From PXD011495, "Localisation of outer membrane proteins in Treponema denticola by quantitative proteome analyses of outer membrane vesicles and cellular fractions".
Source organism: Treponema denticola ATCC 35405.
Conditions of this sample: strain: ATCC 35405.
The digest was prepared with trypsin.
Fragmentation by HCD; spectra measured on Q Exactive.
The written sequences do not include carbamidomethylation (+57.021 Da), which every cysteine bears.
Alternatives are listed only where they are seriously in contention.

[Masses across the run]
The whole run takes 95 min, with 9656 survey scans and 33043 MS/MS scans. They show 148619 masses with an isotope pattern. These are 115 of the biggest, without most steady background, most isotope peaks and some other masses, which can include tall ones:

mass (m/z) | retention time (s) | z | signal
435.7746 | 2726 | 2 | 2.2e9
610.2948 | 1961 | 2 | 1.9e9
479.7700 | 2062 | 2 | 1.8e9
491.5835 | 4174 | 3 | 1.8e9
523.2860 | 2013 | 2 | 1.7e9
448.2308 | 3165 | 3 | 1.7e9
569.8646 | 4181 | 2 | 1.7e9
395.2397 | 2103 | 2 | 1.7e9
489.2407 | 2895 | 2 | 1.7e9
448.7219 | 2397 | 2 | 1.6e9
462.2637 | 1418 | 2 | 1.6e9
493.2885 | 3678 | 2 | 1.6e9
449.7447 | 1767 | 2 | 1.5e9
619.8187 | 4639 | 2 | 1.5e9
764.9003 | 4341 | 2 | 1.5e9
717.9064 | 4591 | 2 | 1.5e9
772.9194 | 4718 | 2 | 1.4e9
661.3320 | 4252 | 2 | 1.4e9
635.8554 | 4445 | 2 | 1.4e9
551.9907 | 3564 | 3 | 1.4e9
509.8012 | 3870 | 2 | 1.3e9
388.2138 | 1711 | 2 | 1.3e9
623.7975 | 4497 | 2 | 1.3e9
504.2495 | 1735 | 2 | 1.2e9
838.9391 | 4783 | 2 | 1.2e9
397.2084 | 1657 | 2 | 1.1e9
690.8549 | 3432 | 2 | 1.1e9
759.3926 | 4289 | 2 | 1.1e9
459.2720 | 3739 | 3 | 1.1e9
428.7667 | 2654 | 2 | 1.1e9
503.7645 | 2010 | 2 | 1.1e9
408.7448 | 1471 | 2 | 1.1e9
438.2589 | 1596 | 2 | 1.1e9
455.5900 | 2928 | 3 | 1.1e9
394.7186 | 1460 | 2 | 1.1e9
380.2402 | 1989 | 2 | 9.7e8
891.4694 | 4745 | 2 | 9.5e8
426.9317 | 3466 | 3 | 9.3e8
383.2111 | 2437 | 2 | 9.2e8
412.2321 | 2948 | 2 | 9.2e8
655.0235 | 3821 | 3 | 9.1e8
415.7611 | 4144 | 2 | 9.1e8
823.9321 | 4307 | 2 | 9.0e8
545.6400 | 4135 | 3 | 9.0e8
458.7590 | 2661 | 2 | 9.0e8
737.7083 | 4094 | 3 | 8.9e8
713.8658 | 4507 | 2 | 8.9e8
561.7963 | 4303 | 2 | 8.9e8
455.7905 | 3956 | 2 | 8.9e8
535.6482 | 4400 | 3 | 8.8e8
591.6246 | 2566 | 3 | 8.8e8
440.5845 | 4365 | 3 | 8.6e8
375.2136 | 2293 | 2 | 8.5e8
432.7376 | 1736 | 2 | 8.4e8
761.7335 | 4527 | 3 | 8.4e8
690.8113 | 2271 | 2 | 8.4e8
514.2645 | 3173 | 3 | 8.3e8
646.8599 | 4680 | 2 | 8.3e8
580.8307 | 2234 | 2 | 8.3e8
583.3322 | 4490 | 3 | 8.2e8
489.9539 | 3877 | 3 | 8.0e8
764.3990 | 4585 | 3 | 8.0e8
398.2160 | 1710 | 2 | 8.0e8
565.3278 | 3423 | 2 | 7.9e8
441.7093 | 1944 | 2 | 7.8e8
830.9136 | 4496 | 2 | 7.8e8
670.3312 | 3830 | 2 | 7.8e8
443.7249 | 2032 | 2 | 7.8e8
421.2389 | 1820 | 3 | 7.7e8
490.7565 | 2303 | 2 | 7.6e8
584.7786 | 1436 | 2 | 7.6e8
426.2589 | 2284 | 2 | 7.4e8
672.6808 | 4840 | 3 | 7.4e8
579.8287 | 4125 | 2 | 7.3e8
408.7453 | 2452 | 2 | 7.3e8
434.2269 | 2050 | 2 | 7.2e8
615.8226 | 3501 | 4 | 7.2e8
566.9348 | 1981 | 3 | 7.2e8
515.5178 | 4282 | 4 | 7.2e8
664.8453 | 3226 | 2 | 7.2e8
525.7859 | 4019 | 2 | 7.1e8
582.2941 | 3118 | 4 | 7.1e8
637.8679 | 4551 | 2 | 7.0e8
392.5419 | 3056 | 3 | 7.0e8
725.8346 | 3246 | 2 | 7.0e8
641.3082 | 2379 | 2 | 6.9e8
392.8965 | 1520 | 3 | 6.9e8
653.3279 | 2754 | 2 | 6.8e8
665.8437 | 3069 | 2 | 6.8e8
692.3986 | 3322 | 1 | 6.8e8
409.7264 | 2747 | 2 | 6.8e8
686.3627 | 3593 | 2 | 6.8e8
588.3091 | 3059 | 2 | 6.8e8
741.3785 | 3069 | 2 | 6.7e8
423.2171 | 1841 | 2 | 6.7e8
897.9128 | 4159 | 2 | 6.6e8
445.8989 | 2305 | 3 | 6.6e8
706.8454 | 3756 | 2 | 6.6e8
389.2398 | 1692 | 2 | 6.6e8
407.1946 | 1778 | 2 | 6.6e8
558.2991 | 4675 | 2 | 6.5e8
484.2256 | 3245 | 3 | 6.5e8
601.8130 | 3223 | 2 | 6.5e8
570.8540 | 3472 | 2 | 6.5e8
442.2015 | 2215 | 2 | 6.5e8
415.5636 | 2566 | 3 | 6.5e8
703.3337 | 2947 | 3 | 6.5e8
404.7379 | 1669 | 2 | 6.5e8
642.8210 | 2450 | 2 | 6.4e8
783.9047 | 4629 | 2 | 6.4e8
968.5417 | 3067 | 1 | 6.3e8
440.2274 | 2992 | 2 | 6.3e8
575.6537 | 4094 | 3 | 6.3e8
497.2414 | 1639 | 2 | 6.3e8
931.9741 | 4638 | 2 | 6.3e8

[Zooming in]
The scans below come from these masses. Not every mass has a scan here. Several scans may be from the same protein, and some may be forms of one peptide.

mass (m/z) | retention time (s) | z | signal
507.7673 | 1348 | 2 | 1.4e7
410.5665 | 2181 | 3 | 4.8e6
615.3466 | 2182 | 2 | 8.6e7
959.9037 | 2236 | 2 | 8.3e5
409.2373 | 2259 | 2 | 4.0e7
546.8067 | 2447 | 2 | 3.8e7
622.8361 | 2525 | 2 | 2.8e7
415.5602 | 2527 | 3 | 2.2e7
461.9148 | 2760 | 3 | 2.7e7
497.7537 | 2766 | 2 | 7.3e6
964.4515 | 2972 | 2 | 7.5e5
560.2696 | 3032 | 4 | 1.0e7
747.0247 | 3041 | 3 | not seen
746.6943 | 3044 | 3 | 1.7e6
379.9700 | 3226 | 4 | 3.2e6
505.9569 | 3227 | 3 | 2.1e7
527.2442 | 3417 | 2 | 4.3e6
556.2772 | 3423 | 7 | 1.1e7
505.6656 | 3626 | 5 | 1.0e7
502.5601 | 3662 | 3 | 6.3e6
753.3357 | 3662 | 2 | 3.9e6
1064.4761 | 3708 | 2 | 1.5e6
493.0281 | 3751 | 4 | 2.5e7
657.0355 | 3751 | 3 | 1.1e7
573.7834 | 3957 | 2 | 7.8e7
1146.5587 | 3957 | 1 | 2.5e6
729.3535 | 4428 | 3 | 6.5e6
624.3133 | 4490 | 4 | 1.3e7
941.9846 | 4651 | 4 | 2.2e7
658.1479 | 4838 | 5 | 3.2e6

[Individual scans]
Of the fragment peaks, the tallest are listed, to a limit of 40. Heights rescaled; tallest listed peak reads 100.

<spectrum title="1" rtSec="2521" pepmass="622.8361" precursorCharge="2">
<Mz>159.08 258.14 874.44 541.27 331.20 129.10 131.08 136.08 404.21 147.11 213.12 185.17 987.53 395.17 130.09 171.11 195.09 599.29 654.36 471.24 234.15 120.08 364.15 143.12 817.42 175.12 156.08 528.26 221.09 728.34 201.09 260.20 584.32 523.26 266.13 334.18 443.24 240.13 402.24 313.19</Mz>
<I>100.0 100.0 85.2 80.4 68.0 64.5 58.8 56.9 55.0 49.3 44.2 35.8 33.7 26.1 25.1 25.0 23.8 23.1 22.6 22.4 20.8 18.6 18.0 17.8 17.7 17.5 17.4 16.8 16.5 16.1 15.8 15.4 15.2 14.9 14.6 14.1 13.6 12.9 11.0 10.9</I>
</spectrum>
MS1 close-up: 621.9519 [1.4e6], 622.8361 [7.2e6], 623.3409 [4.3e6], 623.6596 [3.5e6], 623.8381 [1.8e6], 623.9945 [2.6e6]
Plausible peptides:
1) SAVIGYIHGAEK | 99%
Fragment ions: 159.08 b2, 258.14 b3, 874.44 y8, 541.27 y5, 129.10 y1-H2O, 131.08 a2, 136.08 Y immonium, 404.21 y4, 147.11 y1, 987.53 y9, 395.17 int HGAE, 130.09 y1-NH3, 171.11 int AV, 195.09 int HG, 654.36 y6, 471.24 int GYIH, 143.12 int AV-CO, 817.42 y7, 221.09 int GY, 201.09 int AE, 523.26 y5-H2O, 266.13 int HGA, 334.18 int IGY, 240.13 b3-H2O

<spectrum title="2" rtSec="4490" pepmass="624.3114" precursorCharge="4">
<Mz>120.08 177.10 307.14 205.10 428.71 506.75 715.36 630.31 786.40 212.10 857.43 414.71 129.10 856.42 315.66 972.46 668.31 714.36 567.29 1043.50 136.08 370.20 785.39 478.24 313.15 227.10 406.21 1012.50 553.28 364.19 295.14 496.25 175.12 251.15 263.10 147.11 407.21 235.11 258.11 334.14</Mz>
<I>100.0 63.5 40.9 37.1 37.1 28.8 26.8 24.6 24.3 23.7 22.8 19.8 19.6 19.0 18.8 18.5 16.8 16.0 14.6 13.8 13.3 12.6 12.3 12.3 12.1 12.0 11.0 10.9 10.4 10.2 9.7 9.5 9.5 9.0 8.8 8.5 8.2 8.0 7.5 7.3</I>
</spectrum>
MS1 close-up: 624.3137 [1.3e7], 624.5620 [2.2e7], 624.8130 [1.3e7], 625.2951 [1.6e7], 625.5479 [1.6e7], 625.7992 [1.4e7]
Plausible peptides:
1) HLHQNPEVGFELPNTIDFVCK | 99%
Fragment ions: 120.08 F immonium, 307.14 y2, 428.71 b7(2+), 506.75 b9(2+), 630.31 b5, 786.40 y20(3+), 212.10 int NP, 129.10 y1-H2O, 315.66 b5(2+), 668.31 y5, 370.20 b3-H2O, 478.24 b8(2+), 313.15 int PNT, 227.10 int PE, 406.21 y3, 1012.50 b9, 553.28 y4, 364.19 b6(2+), 295.14 int PNT-H2O, 251.15 b2, 263.10 int DF, 147.11 y1, 235.11 int DF-CO, 334.14 int GFE
Likely interfering peptide: GFADAAFASFSR [z=2] - 175.12 y1, 205.10 b2, 496.25 y4, 567.29 y5, 714.36 y6, 785.39 y7

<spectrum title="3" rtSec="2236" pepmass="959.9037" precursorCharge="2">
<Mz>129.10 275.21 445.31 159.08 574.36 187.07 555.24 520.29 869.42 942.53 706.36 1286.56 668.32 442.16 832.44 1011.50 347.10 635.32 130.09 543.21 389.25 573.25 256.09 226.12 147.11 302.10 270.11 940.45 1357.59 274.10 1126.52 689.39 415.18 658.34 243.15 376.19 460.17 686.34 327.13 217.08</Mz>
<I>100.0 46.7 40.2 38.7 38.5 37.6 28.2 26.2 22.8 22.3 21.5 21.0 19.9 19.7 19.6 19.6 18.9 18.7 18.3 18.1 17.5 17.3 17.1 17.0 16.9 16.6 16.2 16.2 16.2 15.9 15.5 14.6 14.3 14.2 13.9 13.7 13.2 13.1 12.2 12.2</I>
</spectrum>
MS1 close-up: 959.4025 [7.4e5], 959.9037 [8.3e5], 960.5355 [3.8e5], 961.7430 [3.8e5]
Plausible peptides:
1) DATDGTACDAAYADMNKK at M+1 | 98%
Fragment ions: 129.10 y1-H2O, 275.21 y2, 159.08 a2, 187.07 b2, 520.29 y4, 869.42 y7, 706.36 y6, 1286.56 y11, 442.16 b5-H2O, 1011.50 y9, 347.10 int ACD, 635.32 y5, 130.09 y1-NH3, 543.21 b6-H2O, 389.25 y3, 256.09 int TDG-H2O, 147.11 y1, 270.11 b3-H2O, 940.45 y8, 1357.59 y12, 274.10 int TDG, 1126.52 y10, 243.15 int NK, 460.17 b5, 217.08 int TD

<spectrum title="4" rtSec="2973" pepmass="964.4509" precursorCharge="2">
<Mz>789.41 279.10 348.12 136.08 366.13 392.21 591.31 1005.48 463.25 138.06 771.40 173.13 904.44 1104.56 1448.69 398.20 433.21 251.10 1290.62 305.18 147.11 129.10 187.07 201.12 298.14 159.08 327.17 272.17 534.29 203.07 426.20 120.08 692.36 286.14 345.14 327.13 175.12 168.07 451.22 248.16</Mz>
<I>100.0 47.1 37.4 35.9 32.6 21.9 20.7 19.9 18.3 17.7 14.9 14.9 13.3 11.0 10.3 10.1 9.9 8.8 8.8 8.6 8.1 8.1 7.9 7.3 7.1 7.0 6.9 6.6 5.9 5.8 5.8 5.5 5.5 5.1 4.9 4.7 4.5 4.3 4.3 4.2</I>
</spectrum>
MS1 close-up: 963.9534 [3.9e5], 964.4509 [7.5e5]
Plausible peptides:
1) YDSIGTGEVTDPTGAASGTK at M+1 | 99%
Fragment ions: 789.41 y9, 279.10 b2, 348.12 b3-H2O, 136.08 Y immonium, 366.13 b3, 392.21 y4, 591.31 y7, 1005.48 y11, 463.25 y5, 771.40 y9-H2O, 173.13 int SI-CO, 904.44 y10, 1104.56 y12, 1448.69 y16, 398.20 int PTGAA, 251.10 a2, 1290.62 y14, 305.18 y3, 147.11 y1, 129.10 y1-H2O, 187.07 int GE, 201.12 int SI, 159.08 int GT, 327.17 int PTGA, 534.29 y6, 203.07 int DS, 692.36 y8, 286.14 int GEV, 345.14 int GTGE, 248.16 y2

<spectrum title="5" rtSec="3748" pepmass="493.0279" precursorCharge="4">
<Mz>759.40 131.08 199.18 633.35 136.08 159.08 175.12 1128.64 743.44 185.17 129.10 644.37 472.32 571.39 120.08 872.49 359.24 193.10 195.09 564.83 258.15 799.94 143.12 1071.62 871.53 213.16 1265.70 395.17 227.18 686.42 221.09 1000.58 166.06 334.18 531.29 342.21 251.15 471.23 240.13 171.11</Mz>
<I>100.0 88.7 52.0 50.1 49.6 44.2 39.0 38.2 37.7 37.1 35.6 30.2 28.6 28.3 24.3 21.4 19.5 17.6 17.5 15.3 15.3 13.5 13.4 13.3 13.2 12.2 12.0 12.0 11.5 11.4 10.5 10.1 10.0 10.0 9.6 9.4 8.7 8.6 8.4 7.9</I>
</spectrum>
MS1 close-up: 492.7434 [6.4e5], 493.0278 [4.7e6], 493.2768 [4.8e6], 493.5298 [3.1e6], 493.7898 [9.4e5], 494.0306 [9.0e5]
Against scan 1, the neutral mass is about 724.42 Da heavier. Shared peaks include that scan's b2 and b3. Shifted by that mass: scan 1's y1 to 871.53 (y8 here), y4 to 1128.64 (y11 here), y5 to 1265.70 (y12 here).
Plausible peptides:
1) SAVIGYIHGAEKGDVIALR | 99%
Fragment ions: 131.08 a2, 633.35 y12(2+), 136.08 Y immonium, 159.08 b2, 175.12 y1, 1128.64 y11, 743.44 y7, 185.17 int VI-CO, 472.32 y4, 571.39 y5, 359.24 y3, 193.10 int GY-CO, 195.09 int HG, 564.83 y11(2+), 258.15 b3, 799.94 y15(2+), 143.12 int AV-CO, 1071.62 y10, 871.53 y8, 213.16 int VI, 1265.70 y12, 395.17 int HGAE, 686.42 y6, 221.09 int GY, 1000.58 y9, 334.18 int IGY, 251.15 int IH, 471.23 int GYIH, 240.13 b3-H2O, 171.11 int AV

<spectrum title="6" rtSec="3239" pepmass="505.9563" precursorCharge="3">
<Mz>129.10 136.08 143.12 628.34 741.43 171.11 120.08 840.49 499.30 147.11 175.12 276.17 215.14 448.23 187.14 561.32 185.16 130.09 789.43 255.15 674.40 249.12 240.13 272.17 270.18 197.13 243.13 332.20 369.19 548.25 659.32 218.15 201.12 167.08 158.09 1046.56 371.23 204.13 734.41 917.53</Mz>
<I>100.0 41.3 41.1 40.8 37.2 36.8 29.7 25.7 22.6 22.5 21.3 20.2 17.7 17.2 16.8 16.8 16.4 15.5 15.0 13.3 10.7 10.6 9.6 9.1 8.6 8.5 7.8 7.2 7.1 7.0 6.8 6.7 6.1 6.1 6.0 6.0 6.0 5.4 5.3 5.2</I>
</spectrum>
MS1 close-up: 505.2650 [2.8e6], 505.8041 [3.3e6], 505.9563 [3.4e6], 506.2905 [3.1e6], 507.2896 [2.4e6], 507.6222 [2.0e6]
Plausible peptides:
1) VKEIEKDIISWR | 90%
Fragment ions: 175.12 y1, 448.23 y3, 561.32 y4, 789.43 y6, 674.40 y5, 158.09 y1-NH3, 1046.56 y8, 917.53 y7
Likely interfering peptide: AVVIEINPR [z=2] - 171.11 b2, 270.18 b3, 272.17 y2, 499.30 y4, 628.34 y5, 741.43 y6, 840.49 y7

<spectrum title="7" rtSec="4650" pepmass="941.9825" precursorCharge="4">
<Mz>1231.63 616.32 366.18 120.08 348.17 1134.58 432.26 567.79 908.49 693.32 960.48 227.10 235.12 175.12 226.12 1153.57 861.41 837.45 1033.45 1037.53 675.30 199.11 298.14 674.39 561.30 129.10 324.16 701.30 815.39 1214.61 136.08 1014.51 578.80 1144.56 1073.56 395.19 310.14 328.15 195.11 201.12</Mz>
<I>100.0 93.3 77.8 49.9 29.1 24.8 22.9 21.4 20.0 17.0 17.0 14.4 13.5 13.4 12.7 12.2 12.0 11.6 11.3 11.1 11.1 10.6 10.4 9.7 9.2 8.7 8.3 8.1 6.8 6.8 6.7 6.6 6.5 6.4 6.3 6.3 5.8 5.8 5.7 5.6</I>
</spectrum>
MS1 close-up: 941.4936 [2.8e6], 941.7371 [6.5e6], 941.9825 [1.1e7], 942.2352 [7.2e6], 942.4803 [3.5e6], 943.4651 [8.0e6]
Plausible peptides:
1) EVHPTEPAVITVGQFHSGSAFN[Deamidated]IIPPEAYLEGTVR at M+1 | 45%
2) EVHPTEPAVITVGQFHSGSAFNIIPPEAYLEGTVR at M+2 | 40%
3) EVHPTEPAVITVGQ[Deamidated]FHSGSAFNIIPPEAYLEGTVR at M+1 | 5%
Either deamidation, or the instrument picked a heavier isotope.
Fragment ions, taking the likeliest candidate: 1231.63 y11, 616.32 y11(2+), 366.18 b3, 120.08 F immonium, 348.17 b3-H2O, 1134.58 y10, 432.26 y4, 567.79 y10(2+), 693.32 b6, 960.48 b9, 227.10 int EP, 235.12 int HP, 175.12 y1, 861.41 b8, 837.45 y7, 1037.53 y9, 199.11 int PT, 298.14 int EPA, 674.39 y6, 561.30 y5, 324.16 int PPE, 1214.61 y11-NH3, 136.08 Y immonium, 578.80 b11-H2O(2+), 1073.56 b10, 395.19 int PPEA, 310.14 int PTE-H2O, 328.15 int PTE, 195.11 int PP, 201.12 a2

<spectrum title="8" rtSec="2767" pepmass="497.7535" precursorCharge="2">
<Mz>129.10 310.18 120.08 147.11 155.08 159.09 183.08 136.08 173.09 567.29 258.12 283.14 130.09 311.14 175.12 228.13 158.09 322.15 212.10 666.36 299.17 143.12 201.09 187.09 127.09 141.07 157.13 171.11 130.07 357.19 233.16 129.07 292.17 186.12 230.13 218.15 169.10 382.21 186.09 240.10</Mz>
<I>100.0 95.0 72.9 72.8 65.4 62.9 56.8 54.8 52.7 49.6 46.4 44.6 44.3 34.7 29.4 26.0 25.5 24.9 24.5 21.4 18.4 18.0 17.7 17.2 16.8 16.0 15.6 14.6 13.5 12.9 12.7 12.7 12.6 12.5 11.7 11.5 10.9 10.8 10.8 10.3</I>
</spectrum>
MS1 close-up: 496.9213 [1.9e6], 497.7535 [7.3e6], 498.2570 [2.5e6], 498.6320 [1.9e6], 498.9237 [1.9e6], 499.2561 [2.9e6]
Plausible peptides:
1) EAGAVAWYK | 99%
Fragment ions: 129.10 y1-H2O, 310.18 y2, 147.11 y1, 159.09 W immonium, 183.08 b2-H2O, 136.08 Y immonium, 173.09 a2, 567.29 y4, 258.12 int AW, 130.09 y1-NH3, 311.14 b4-H2O, 228.13 int GAV, 666.36 y5, 299.17 int AGAV, 143.12 int AV-CO, 201.09 b2, 171.11 int AV, 357.19 int VAW, 129.07 int AG, 292.17 y2-H2O, 230.13 int AW-CO, 240.10 b3-H2O

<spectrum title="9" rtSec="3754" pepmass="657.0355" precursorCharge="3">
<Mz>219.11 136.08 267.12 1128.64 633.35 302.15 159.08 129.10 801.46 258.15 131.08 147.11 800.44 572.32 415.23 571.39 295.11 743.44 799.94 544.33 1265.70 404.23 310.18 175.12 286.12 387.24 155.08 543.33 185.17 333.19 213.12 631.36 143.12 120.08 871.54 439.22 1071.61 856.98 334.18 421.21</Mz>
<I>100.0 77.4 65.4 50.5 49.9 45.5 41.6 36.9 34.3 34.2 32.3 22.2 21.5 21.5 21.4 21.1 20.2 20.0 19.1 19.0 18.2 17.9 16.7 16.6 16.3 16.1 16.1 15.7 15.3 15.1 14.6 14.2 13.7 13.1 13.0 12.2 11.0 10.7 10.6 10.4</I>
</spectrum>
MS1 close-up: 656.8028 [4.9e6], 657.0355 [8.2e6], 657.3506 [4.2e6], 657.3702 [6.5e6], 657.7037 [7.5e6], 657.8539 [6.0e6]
The same neutral mass as scan 5, in a different charge state and at about the same time. The peaks in common include scan 5's y5, y7, y8, y10, y11, y12, y12(2+) and y15(2+).
Plausible peptides:
1) SAVIGYIHGAEKGDVIALR | 99%
Fragment ions: 136.08 Y immonium, 1128.64 y11, 633.35 y12(2+), 159.08 b2, 258.15 b3, 131.08 a2, 800.44 y15(2+) isotope, 571.39 y5, 743.44 y7, 799.94 y15(2+), 1265.70 y12, 175.12 y1, 871.54 y8, 1071.61 y10, 334.18 int IGY

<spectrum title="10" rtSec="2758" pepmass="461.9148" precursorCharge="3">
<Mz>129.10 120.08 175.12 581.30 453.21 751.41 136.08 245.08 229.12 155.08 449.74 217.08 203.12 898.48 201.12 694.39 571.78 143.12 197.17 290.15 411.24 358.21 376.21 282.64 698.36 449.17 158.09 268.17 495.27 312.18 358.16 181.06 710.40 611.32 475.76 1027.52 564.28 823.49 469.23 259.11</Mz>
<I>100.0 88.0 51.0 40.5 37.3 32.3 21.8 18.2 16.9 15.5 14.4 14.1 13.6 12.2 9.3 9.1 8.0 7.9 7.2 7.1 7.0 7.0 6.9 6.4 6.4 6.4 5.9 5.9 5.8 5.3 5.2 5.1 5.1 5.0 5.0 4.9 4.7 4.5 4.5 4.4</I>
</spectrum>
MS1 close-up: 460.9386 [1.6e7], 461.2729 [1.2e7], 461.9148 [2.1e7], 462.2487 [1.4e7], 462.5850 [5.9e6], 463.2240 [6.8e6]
Plausible peptides:
1) KLDEFGIKYDR | 99%
Fragment ions: 120.08 F immonium, 175.12 y1, 581.30 y4, 453.21 y3, 751.41 y6, 136.08 Y immonium, 245.08 int DE, 229.12 int LD, 449.74 y7(2+), 217.08 int DE-CO, 898.48 y7, 201.12 int LD-CO, 694.39 y5, 571.78 y9(2+), 290.15 y2, 376.21 y6(2+), 282.64 y4-NH3(2+), 449.17 int DEFG, 158.09 y1-NH3, 358.16 int LDE, 1027.52 y8, 564.28 y4-NH3, 469.23 b4-NH3

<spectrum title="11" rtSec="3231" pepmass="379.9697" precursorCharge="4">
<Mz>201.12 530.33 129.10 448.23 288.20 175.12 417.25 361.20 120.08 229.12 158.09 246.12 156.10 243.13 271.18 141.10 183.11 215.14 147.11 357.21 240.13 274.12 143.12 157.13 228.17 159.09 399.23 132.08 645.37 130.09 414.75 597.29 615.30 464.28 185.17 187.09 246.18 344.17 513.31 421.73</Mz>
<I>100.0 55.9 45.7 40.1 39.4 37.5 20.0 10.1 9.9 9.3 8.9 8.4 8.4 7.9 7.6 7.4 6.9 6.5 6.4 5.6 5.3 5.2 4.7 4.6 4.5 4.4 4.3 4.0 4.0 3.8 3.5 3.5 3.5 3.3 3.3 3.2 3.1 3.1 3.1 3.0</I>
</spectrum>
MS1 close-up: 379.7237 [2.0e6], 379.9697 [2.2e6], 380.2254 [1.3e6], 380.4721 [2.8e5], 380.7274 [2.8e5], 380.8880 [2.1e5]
Plausible peptides:
1) VKEIEKDIISWR at M+1 | 99%
Fragment ions: 448.23 y3, 175.12 y1, 361.20 y2, 158.09 y1-NH3, 357.21 b3, 228.17 b2, 159.09 W immonium, 344.17 y2-NH3, 421.73 b7(2+)

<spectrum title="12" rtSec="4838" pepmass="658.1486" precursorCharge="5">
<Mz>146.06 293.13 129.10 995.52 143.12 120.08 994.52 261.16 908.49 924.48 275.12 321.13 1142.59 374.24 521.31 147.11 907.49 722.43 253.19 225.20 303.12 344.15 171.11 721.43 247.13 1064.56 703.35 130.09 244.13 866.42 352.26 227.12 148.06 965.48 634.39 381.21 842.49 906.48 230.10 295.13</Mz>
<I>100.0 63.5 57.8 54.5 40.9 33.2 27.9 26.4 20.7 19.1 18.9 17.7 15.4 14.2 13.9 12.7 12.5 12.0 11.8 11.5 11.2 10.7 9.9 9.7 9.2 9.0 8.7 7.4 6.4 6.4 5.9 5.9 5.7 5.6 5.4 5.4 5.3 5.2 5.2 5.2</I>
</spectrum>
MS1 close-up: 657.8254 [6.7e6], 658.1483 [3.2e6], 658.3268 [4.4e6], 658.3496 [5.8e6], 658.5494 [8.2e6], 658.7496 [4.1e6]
Plausible peptides:
1) GILDDVKEIIGLHVGCISDEAKPGEFLFSK | 60%
Fragment ions: 129.10 y1-H2O, 143.12 a2, 120.08 F immonium, 908.49 b17-NH3(2+), 924.48 y8, 147.11 y1, 344.15 int LDD, 171.11 b2, 130.09 y1-NH3, 381.21 y3, 906.48 y8-H2O

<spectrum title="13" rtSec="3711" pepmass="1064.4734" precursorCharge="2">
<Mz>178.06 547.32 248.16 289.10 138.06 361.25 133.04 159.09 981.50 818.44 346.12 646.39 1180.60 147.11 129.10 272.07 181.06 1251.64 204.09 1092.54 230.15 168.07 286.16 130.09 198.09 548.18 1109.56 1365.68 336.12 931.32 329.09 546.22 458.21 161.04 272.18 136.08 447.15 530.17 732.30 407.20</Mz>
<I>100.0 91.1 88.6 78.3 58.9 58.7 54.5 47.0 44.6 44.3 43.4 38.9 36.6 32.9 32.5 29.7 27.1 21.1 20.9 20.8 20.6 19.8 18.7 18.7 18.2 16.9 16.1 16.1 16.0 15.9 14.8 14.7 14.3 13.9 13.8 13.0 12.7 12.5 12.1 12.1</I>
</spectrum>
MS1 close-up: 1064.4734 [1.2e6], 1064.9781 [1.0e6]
Plausible peptides:
1) CQGSDNTNAAQYGDVWLTK | 99%
Fragment ions: 547.32 y4, 248.16 y2, 289.10 b2, 361.25 y3, 133.04 a1, 159.09 W immonium, 981.50 y8, 818.44 y7, 346.12 b3, 646.39 y5, 1180.60 y10, 147.11 y1, 129.10 y1-H2O, 272.07 b2-NH3, 1251.64 y11, 1092.54 y9-NH3, 230.15 y2-H2O, 286.16 int VW, 130.09 y1-NH3, 548.18 b5, 1109.56 y9, 1365.68 y12, 336.12 int YGD, 931.32 b9-NH3, 329.09 b3-NH3, 458.21 int GDVW, 136.08 Y immonium, 530.17 b5-H2O

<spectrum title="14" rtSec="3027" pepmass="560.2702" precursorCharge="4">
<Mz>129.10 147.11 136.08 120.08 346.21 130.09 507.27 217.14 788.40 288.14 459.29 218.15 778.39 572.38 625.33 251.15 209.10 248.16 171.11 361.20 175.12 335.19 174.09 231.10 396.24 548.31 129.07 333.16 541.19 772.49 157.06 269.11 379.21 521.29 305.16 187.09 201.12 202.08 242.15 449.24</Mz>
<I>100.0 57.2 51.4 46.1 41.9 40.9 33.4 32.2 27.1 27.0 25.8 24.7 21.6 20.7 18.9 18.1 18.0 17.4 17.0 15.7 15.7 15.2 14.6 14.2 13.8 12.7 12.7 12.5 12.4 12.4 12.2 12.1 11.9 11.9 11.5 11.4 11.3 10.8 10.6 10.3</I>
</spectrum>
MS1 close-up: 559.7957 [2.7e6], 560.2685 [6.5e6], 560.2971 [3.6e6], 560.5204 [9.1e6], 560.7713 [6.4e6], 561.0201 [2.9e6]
Plausible peptides:
1) NSFMHACGHDAHTSILLGAAK | 90%
Fragment ions: 129.10 y1-H2O, 147.11 y1, 120.08 F immonium, 346.21 y4, 130.09 y1-NH3, 459.29 y5, 218.15 y2, 572.38 y6, 174.09 a2, 772.49 y8, 201.12 y2-NH3, 202.08 b2, 242.15 int LGA
Likely interfering peptide: GGIKPGDYITEVNSTK [z=3] - 248.16 y2, 335.19 y3, 449.24 y4, 625.33 b7, 778.39 y7, 788.40 b8

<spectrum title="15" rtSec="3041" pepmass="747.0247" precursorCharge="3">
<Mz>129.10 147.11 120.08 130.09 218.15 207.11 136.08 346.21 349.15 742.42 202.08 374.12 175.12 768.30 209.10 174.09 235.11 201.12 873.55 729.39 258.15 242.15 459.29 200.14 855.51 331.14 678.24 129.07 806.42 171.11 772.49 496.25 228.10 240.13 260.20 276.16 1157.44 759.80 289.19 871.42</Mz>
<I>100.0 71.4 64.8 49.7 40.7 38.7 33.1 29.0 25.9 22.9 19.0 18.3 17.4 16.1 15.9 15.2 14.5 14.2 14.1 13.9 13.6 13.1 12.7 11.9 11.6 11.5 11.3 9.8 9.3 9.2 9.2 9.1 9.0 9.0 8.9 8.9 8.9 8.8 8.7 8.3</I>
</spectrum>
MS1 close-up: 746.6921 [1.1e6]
Plausible peptides:
1) NSFMHACGHDAHTSILLGAAK at M+1 | 99%
Fragment ions: 129.10 y1-H2O, 147.11 y1, 120.08 F immonium, 130.09 y1-NH3, 218.15 y2, 346.21 y4, 349.15 b3, 202.08 b2, 768.30 b14-H2O(2+), 209.10 int HA, 174.09 a2, 201.12 y2-NH3, 873.55 y9, 242.15 int LGA, 459.29 y5, 200.14 y2-H2O, 331.14 b3-H2O, 129.07 int GA, 171.11 int LG, 772.49 y8, 1157.44 b10, 289.19 y3, 871.42 y17-NH3(2+)

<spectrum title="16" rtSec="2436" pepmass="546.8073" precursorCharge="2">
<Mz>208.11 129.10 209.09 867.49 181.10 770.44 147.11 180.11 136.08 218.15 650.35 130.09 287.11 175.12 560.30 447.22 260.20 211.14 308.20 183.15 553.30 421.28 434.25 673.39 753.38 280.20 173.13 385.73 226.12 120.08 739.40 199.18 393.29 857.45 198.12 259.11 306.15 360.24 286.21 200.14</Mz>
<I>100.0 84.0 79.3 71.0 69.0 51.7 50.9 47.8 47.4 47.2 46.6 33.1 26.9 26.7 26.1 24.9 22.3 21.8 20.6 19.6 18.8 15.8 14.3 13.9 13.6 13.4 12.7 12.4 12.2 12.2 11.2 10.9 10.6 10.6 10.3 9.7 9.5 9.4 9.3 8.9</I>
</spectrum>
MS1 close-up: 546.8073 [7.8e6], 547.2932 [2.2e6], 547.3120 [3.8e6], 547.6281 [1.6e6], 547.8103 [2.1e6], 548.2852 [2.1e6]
Plausible peptides:
1) QPPPLINDAK | 99%
Fragment ions: 208.11 b2-H2O, 129.10 y1-H2O, 209.09 b2-NH3, 867.49 y8, 770.44 y7, 147.11 y1, 218.15 y2, 650.35 int PPLIND, 130.09 y1-NH3, 560.30 y5, 447.22 y4, 211.14 int PL, 308.20 int PPL, 183.15 int PL-CO, 553.30 int PLIND, 421.28 int PPLI, 434.25 y8(2+), 673.39 y6, 385.73 y7(2+), 226.12 b2, 857.45 b8-H2O, 198.12 a2, 306.15 b3-NH3, 200.14 y2-H2O

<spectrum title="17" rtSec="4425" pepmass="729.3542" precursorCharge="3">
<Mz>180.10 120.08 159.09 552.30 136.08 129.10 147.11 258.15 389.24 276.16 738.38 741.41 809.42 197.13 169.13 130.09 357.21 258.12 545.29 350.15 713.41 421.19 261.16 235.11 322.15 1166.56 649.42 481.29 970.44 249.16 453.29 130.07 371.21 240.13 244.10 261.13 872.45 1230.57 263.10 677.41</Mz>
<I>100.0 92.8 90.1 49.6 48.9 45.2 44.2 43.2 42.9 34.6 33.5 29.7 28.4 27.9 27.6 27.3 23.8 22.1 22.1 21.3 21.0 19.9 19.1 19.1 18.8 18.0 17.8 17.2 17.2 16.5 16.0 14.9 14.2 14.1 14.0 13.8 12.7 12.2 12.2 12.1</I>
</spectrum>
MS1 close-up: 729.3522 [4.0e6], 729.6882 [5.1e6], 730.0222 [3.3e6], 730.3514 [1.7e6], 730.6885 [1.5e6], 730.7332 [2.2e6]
Plausible peptides:
1) LM[Oxidation]QRPVMGGEDFAWYLEK | 99%
Fragment ions: 120.08 F immonium, 159.09 W immonium, 552.30 y4, 136.08 Y immonium, 129.10 y1-H2O, 147.11 y1, 258.15 y2-H2O, 389.24 y3, 276.16 y2, 738.38 y5, 741.41 b6, 809.42 y6, 197.13 b2-CH4SO, 130.09 y1-NH3, 258.12 int AW, 545.29 b4, 350.15 int WY, 713.41 a6, 421.19 int AWY, 235.11 int DF-CO, 322.15 int WY-CO, 1166.56 b11-CH4SO, 481.29 b4-CH4SO, 371.21 b6(2+), 261.13 b2, 872.45 b7, 1230.57 b11, 263.10 int DF, 677.41 b6-CH4SO

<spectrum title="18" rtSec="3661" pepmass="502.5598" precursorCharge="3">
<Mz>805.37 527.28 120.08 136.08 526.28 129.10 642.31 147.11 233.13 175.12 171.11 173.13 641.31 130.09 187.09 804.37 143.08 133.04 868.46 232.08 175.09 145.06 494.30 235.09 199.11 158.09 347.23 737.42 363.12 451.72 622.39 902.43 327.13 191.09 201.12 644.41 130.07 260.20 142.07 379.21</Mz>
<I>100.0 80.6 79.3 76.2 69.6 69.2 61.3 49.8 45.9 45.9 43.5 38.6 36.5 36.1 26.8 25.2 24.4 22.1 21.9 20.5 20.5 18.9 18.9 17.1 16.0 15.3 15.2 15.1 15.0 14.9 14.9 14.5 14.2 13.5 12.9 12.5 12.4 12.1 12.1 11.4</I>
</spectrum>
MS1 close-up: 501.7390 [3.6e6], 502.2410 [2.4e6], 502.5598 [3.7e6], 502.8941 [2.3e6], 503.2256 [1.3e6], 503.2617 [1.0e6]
Plausible peptides:
1) GSMMACMDKFSIK | 99%
Fragment ions: 120.08 F immonium, 129.10 y1-H2O, 147.11 y1, 130.09 y1-NH3, 133.04 C(cam) immonium, 868.46 y7, 145.06 b2, 494.30 y4, 347.23 y3, 737.42 y6, 363.12 int MAC, 622.39 y5, 260.20 y2

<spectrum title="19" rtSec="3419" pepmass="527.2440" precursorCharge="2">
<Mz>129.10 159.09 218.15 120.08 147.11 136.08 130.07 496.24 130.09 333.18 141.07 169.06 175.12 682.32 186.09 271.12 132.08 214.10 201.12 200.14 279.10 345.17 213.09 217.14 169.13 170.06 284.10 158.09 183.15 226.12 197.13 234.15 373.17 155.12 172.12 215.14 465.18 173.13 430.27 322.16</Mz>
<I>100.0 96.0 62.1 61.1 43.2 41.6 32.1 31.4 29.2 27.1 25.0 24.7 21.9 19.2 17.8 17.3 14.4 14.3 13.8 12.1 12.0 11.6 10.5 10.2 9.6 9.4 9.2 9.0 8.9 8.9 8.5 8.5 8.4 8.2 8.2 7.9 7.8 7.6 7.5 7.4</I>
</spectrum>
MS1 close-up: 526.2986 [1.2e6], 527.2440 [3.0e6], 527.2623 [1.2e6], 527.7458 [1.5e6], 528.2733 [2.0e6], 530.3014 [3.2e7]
Plausible peptides:
1) ANWWYDAK | 99%
Fragment ions: 129.10 y1-H2O, 159.09 W immonium, 218.15 y2, 147.11 y1, 136.08 Y immonium, 496.24 y4, 130.09 y1-NH3, 333.18 y3, 169.06 b2-NH3, 682.32 y5, 186.09 b2, 201.12 y2-NH3, 200.14 y2-H2O, 279.10 int YD, 345.17 int WW-CO, 158.09 a2, 373.17 int WW, 465.18 int WYD

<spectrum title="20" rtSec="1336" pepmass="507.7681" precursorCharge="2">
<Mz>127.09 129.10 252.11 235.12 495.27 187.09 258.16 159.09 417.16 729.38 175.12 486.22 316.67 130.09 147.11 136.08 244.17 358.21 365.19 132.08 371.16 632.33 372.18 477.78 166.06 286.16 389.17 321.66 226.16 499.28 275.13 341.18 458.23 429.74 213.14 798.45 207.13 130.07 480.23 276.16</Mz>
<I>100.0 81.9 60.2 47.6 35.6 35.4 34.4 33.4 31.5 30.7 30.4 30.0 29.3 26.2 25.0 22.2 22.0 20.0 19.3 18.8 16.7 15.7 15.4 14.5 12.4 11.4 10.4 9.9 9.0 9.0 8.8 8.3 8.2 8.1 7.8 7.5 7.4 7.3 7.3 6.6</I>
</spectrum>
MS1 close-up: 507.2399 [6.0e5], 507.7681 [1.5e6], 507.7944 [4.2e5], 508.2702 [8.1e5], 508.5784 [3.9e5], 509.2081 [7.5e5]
Plausible peptides:
1) VWPHHNPK | 99%
Fragment ions: 129.10 y1-H2O, 495.27 y4, 258.16 a2, 159.09 W immonium, 729.38 y6, 486.22 int PHHN, 316.67 y5(2+), 130.09 y1-NH3, 147.11 y1, 244.17 y2, 358.21 y3, 365.19 y6(2+), 632.33 y5, 372.18 int PHH, 286.16 b2, 389.17 int HHN, 226.16 y2-H2O, 341.18 y3-NH3, 458.23 y7(2+)

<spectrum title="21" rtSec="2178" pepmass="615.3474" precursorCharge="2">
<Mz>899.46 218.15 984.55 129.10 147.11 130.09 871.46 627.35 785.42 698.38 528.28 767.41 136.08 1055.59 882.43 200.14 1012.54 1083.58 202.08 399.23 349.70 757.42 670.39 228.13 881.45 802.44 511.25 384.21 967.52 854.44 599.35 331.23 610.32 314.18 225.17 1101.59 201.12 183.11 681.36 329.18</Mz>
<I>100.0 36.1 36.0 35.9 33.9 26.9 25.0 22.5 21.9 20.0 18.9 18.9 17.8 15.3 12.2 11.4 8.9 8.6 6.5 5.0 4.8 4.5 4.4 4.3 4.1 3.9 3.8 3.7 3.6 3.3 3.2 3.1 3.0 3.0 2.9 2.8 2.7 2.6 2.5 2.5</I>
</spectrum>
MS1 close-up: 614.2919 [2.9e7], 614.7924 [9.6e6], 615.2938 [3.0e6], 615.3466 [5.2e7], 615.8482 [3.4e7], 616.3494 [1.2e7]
Plausible peptides:
1) RIEEVASNIAK | 99%
Fragment ions: 899.46 b8, 218.15 y2, 984.55 a9, 129.10 y1-H2O, 147.11 y1, 130.09 y1-NH3, 871.46 a8, 627.35 b5, 785.42 b7, 698.38 b6, 528.28 b4, 767.41 b7-H2O, 1055.59 a10, 882.43 b8-NH3, 200.14 y2-H2O, 1012.54 b9, 1083.58 b10, 202.08 int SN, 399.23 b3, 349.70 b6(2+), 757.42 a7, 670.39 a6, 228.13 int NI, 881.45 b8-H2O, 511.25 b4-NH3, 384.21 b7-H2O(2+), 599.35 a5, 331.23 y3, 610.32 b5-NH3, 314.18 b5(2+), 201.12 y2-NH3, 681.36 b6-NH3

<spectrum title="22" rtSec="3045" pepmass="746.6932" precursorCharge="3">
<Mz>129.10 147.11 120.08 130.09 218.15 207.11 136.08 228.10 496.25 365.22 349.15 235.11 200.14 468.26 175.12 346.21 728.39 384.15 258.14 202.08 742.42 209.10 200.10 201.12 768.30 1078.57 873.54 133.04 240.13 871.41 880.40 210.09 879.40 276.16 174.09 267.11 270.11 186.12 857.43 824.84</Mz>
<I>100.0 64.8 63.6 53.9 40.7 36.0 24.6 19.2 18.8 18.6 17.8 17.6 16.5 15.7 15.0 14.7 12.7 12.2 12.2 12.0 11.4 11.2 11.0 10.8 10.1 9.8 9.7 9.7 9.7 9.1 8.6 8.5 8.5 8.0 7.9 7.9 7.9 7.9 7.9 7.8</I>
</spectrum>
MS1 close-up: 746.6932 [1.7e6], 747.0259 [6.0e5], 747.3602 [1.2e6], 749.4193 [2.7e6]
Same neutral mass as scan 14, at another charge and at about the same time. Shared peaks include scan 14's b2, y1, y2 and y4.
Plausible peptides:
1) NSFMHACGHDAHTSILLGAAK | 90%
Fragment ions: 129.10 y1-H2O, 147.11 y1, 120.08 F immonium, 130.09 y1-NH3, 218.15 y2, 207.11 int SF-CO, 349.15 b3, 235.11 int SF, 200.14 y2-H2O, 346.21 y4, 202.08 b2, 209.10 int HA, 200.10 int GAA, 201.12 y2-NH3, 768.30 b14-H2O(2+), 873.54 y9, 133.04 C(cam) immonium, 174.09 a2, 824.84 b15-H2O(2+)

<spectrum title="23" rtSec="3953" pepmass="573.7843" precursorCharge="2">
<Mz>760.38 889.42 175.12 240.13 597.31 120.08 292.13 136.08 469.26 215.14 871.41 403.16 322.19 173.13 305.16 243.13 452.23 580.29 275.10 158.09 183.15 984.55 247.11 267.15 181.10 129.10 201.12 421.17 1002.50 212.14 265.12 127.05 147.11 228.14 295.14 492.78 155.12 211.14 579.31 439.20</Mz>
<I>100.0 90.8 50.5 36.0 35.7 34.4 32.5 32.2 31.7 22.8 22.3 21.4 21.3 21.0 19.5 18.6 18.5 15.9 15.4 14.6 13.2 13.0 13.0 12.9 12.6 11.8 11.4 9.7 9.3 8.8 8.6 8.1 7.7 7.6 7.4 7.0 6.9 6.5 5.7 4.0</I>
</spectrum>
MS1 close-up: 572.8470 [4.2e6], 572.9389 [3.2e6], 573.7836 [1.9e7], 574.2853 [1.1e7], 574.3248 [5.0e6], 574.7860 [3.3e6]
Plausible peptides:
1) GSIEYQFFR | 99%
Fragment ions: 760.38 y5, 889.42 y6, 175.12 y1, 240.13 b3-H2O, 597.31 y4, 120.08 F immonium, 292.13 int YQ, 136.08 Y immonium, 469.26 y3, 215.14 int IE-CO, 871.41 y6-H2O, 403.16 int EYQ-H2O, 322.19 y2, 173.13 int SI-CO, 305.16 y2-NH3, 243.13 int IE, 452.23 y3-NH3, 580.29 y4-NH3, 158.09 y1-NH3, 267.15 int FF-CO, 201.12 int SI, 421.17 int EYQ, 1002.50 y7, 127.05 b2-H2O, 295.14 int FF, 579.31 y4-H2O, 439.20 int YQF

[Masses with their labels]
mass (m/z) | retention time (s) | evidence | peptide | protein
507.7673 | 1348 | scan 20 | VWPHHNPK | Peptidase, M20/M25/M40 family (Q73PZ1)
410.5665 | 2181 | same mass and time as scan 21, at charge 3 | RIEEVASNIAK | Peptidase, M20/M25/M40 family (Q73PZ1)
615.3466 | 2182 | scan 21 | RIEEVASNIAK | Peptidase, M20/M25/M40 family (Q73PZ1)
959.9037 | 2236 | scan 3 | DATDGTACDAAYADMNKK at M+1 | Conserved domain protein (Q73P22)
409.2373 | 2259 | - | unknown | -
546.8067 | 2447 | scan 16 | QPPPLINDAK | Peptidase, M20/M25/M40 family (Q73PZ1)
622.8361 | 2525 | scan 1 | SAVIGYIHGAEK | Peptidase, M20/M25/M40 family (Q73PZ1)
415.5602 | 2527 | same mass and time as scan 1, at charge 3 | SAVIGYIHGAEK | Peptidase, M20/M25/M40 family (Q73PZ1)
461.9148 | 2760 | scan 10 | KLDEFGIKYDR | Peptidase, M20/M25/M40 family (Q73PZ1)
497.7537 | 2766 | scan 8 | EAGAVAWYK | Conserved domain protein (Q73P22)
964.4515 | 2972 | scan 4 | YDSIGTGEVTDPTGAASGTK at M+1 | Conserved domain protein (Q73P22)
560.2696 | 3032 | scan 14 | NSFMHACGHDAHTSILLGAAK | Peptidase, M20/M25/M40 family (Q73PZ1)
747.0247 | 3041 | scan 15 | NSFMHACGHDAHTSILLGAAK at M+1 | Peptidase, M20/M25/M40 family (Q73PZ1)
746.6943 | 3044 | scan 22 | NSFMHACGHDAHTSILLGAAK | Peptidase, M20/M25/M40 family (Q73PZ1)
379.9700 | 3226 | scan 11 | VKEIEKDIISWR at M+1 | Peptidase, M20/M25/M40 family (Q73PZ1)
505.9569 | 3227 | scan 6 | VKEIEKDIISWR | Peptidase, M20/M25/M40 family (Q73PZ1)
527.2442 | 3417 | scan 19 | ANWWYDAK | Conserved domain protein (Q73P22)
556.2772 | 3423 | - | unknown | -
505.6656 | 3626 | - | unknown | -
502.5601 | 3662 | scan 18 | GSMMACMDKFSIK | Peptidase, M20/M25/M40 family (Q73PZ1)
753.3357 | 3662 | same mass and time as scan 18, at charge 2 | GSMMACMDKFSIK | Peptidase, M20/M25/M40 family (Q73PZ1)
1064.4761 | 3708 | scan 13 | CQGSDNTNAAQYGDVWLTK | Conserved domain protein (Q73P22)
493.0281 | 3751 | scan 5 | SAVIGYIHGAEKGDVIALR | Peptidase, M20/M25/M40 family (Q73PZ1)
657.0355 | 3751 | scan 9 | SAVIGYIHGAEKGDVIALR | Peptidase, M20/M25/M40 family (Q73PZ1)
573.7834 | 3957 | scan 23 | GSIEYQFFR | Peptidase, M20/M25/M40 family (Q73PZ1)
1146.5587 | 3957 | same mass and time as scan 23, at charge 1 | GSIEYQFFR | Peptidase, M20/M25/M40 family (Q73PZ1)
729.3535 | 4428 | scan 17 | LM[Oxidation]QRPVMGGEDFAWYLEK | Peptidase, M20/M25/M40 family (Q73PZ1)
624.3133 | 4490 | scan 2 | HLHQNPEVGFELPNTIDFVCK | Peptidase, M20/M25/M40 family (Q73PZ1)
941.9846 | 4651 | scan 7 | EVHPTEPAVITVGQFHSGSAFN[Deamidated]IIPPEAYLEGTVR at M+1 (uncertain) | Peptidase, M20/M25/M40 family (Q73PZ1)
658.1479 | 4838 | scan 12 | GILDDVKEIIGLHVGCISDEAKPGEFLFSK (uncertain) | Peptidase, M20/M25/M40 family (Q73PZ1), if the peptide is right

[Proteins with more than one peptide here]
- Scans 1, 2, 5, 6, 7, 9, 10, 11, 14, 15, 16, 17, 18, 20, 21, 22 and 23: 13 peptides of Peptidase, M20/M25/M40 family (TDE_0654, Q73PZ1). These scans cover residues 7-18, 20-51, 56-74, 94-114, 178-190, 225-259, 272-282, 286-304, 323-340 and 358-365 of its 390 residues. Scan 12 may belong here too.
- Scans 3, 4, 8, 13 and 19: 5 peptides of Conserved domain protein (TDE_0977, Q73P22). These scans cover residues 206-223, 239-257, 266-282 and 317-336 of its 381 residues.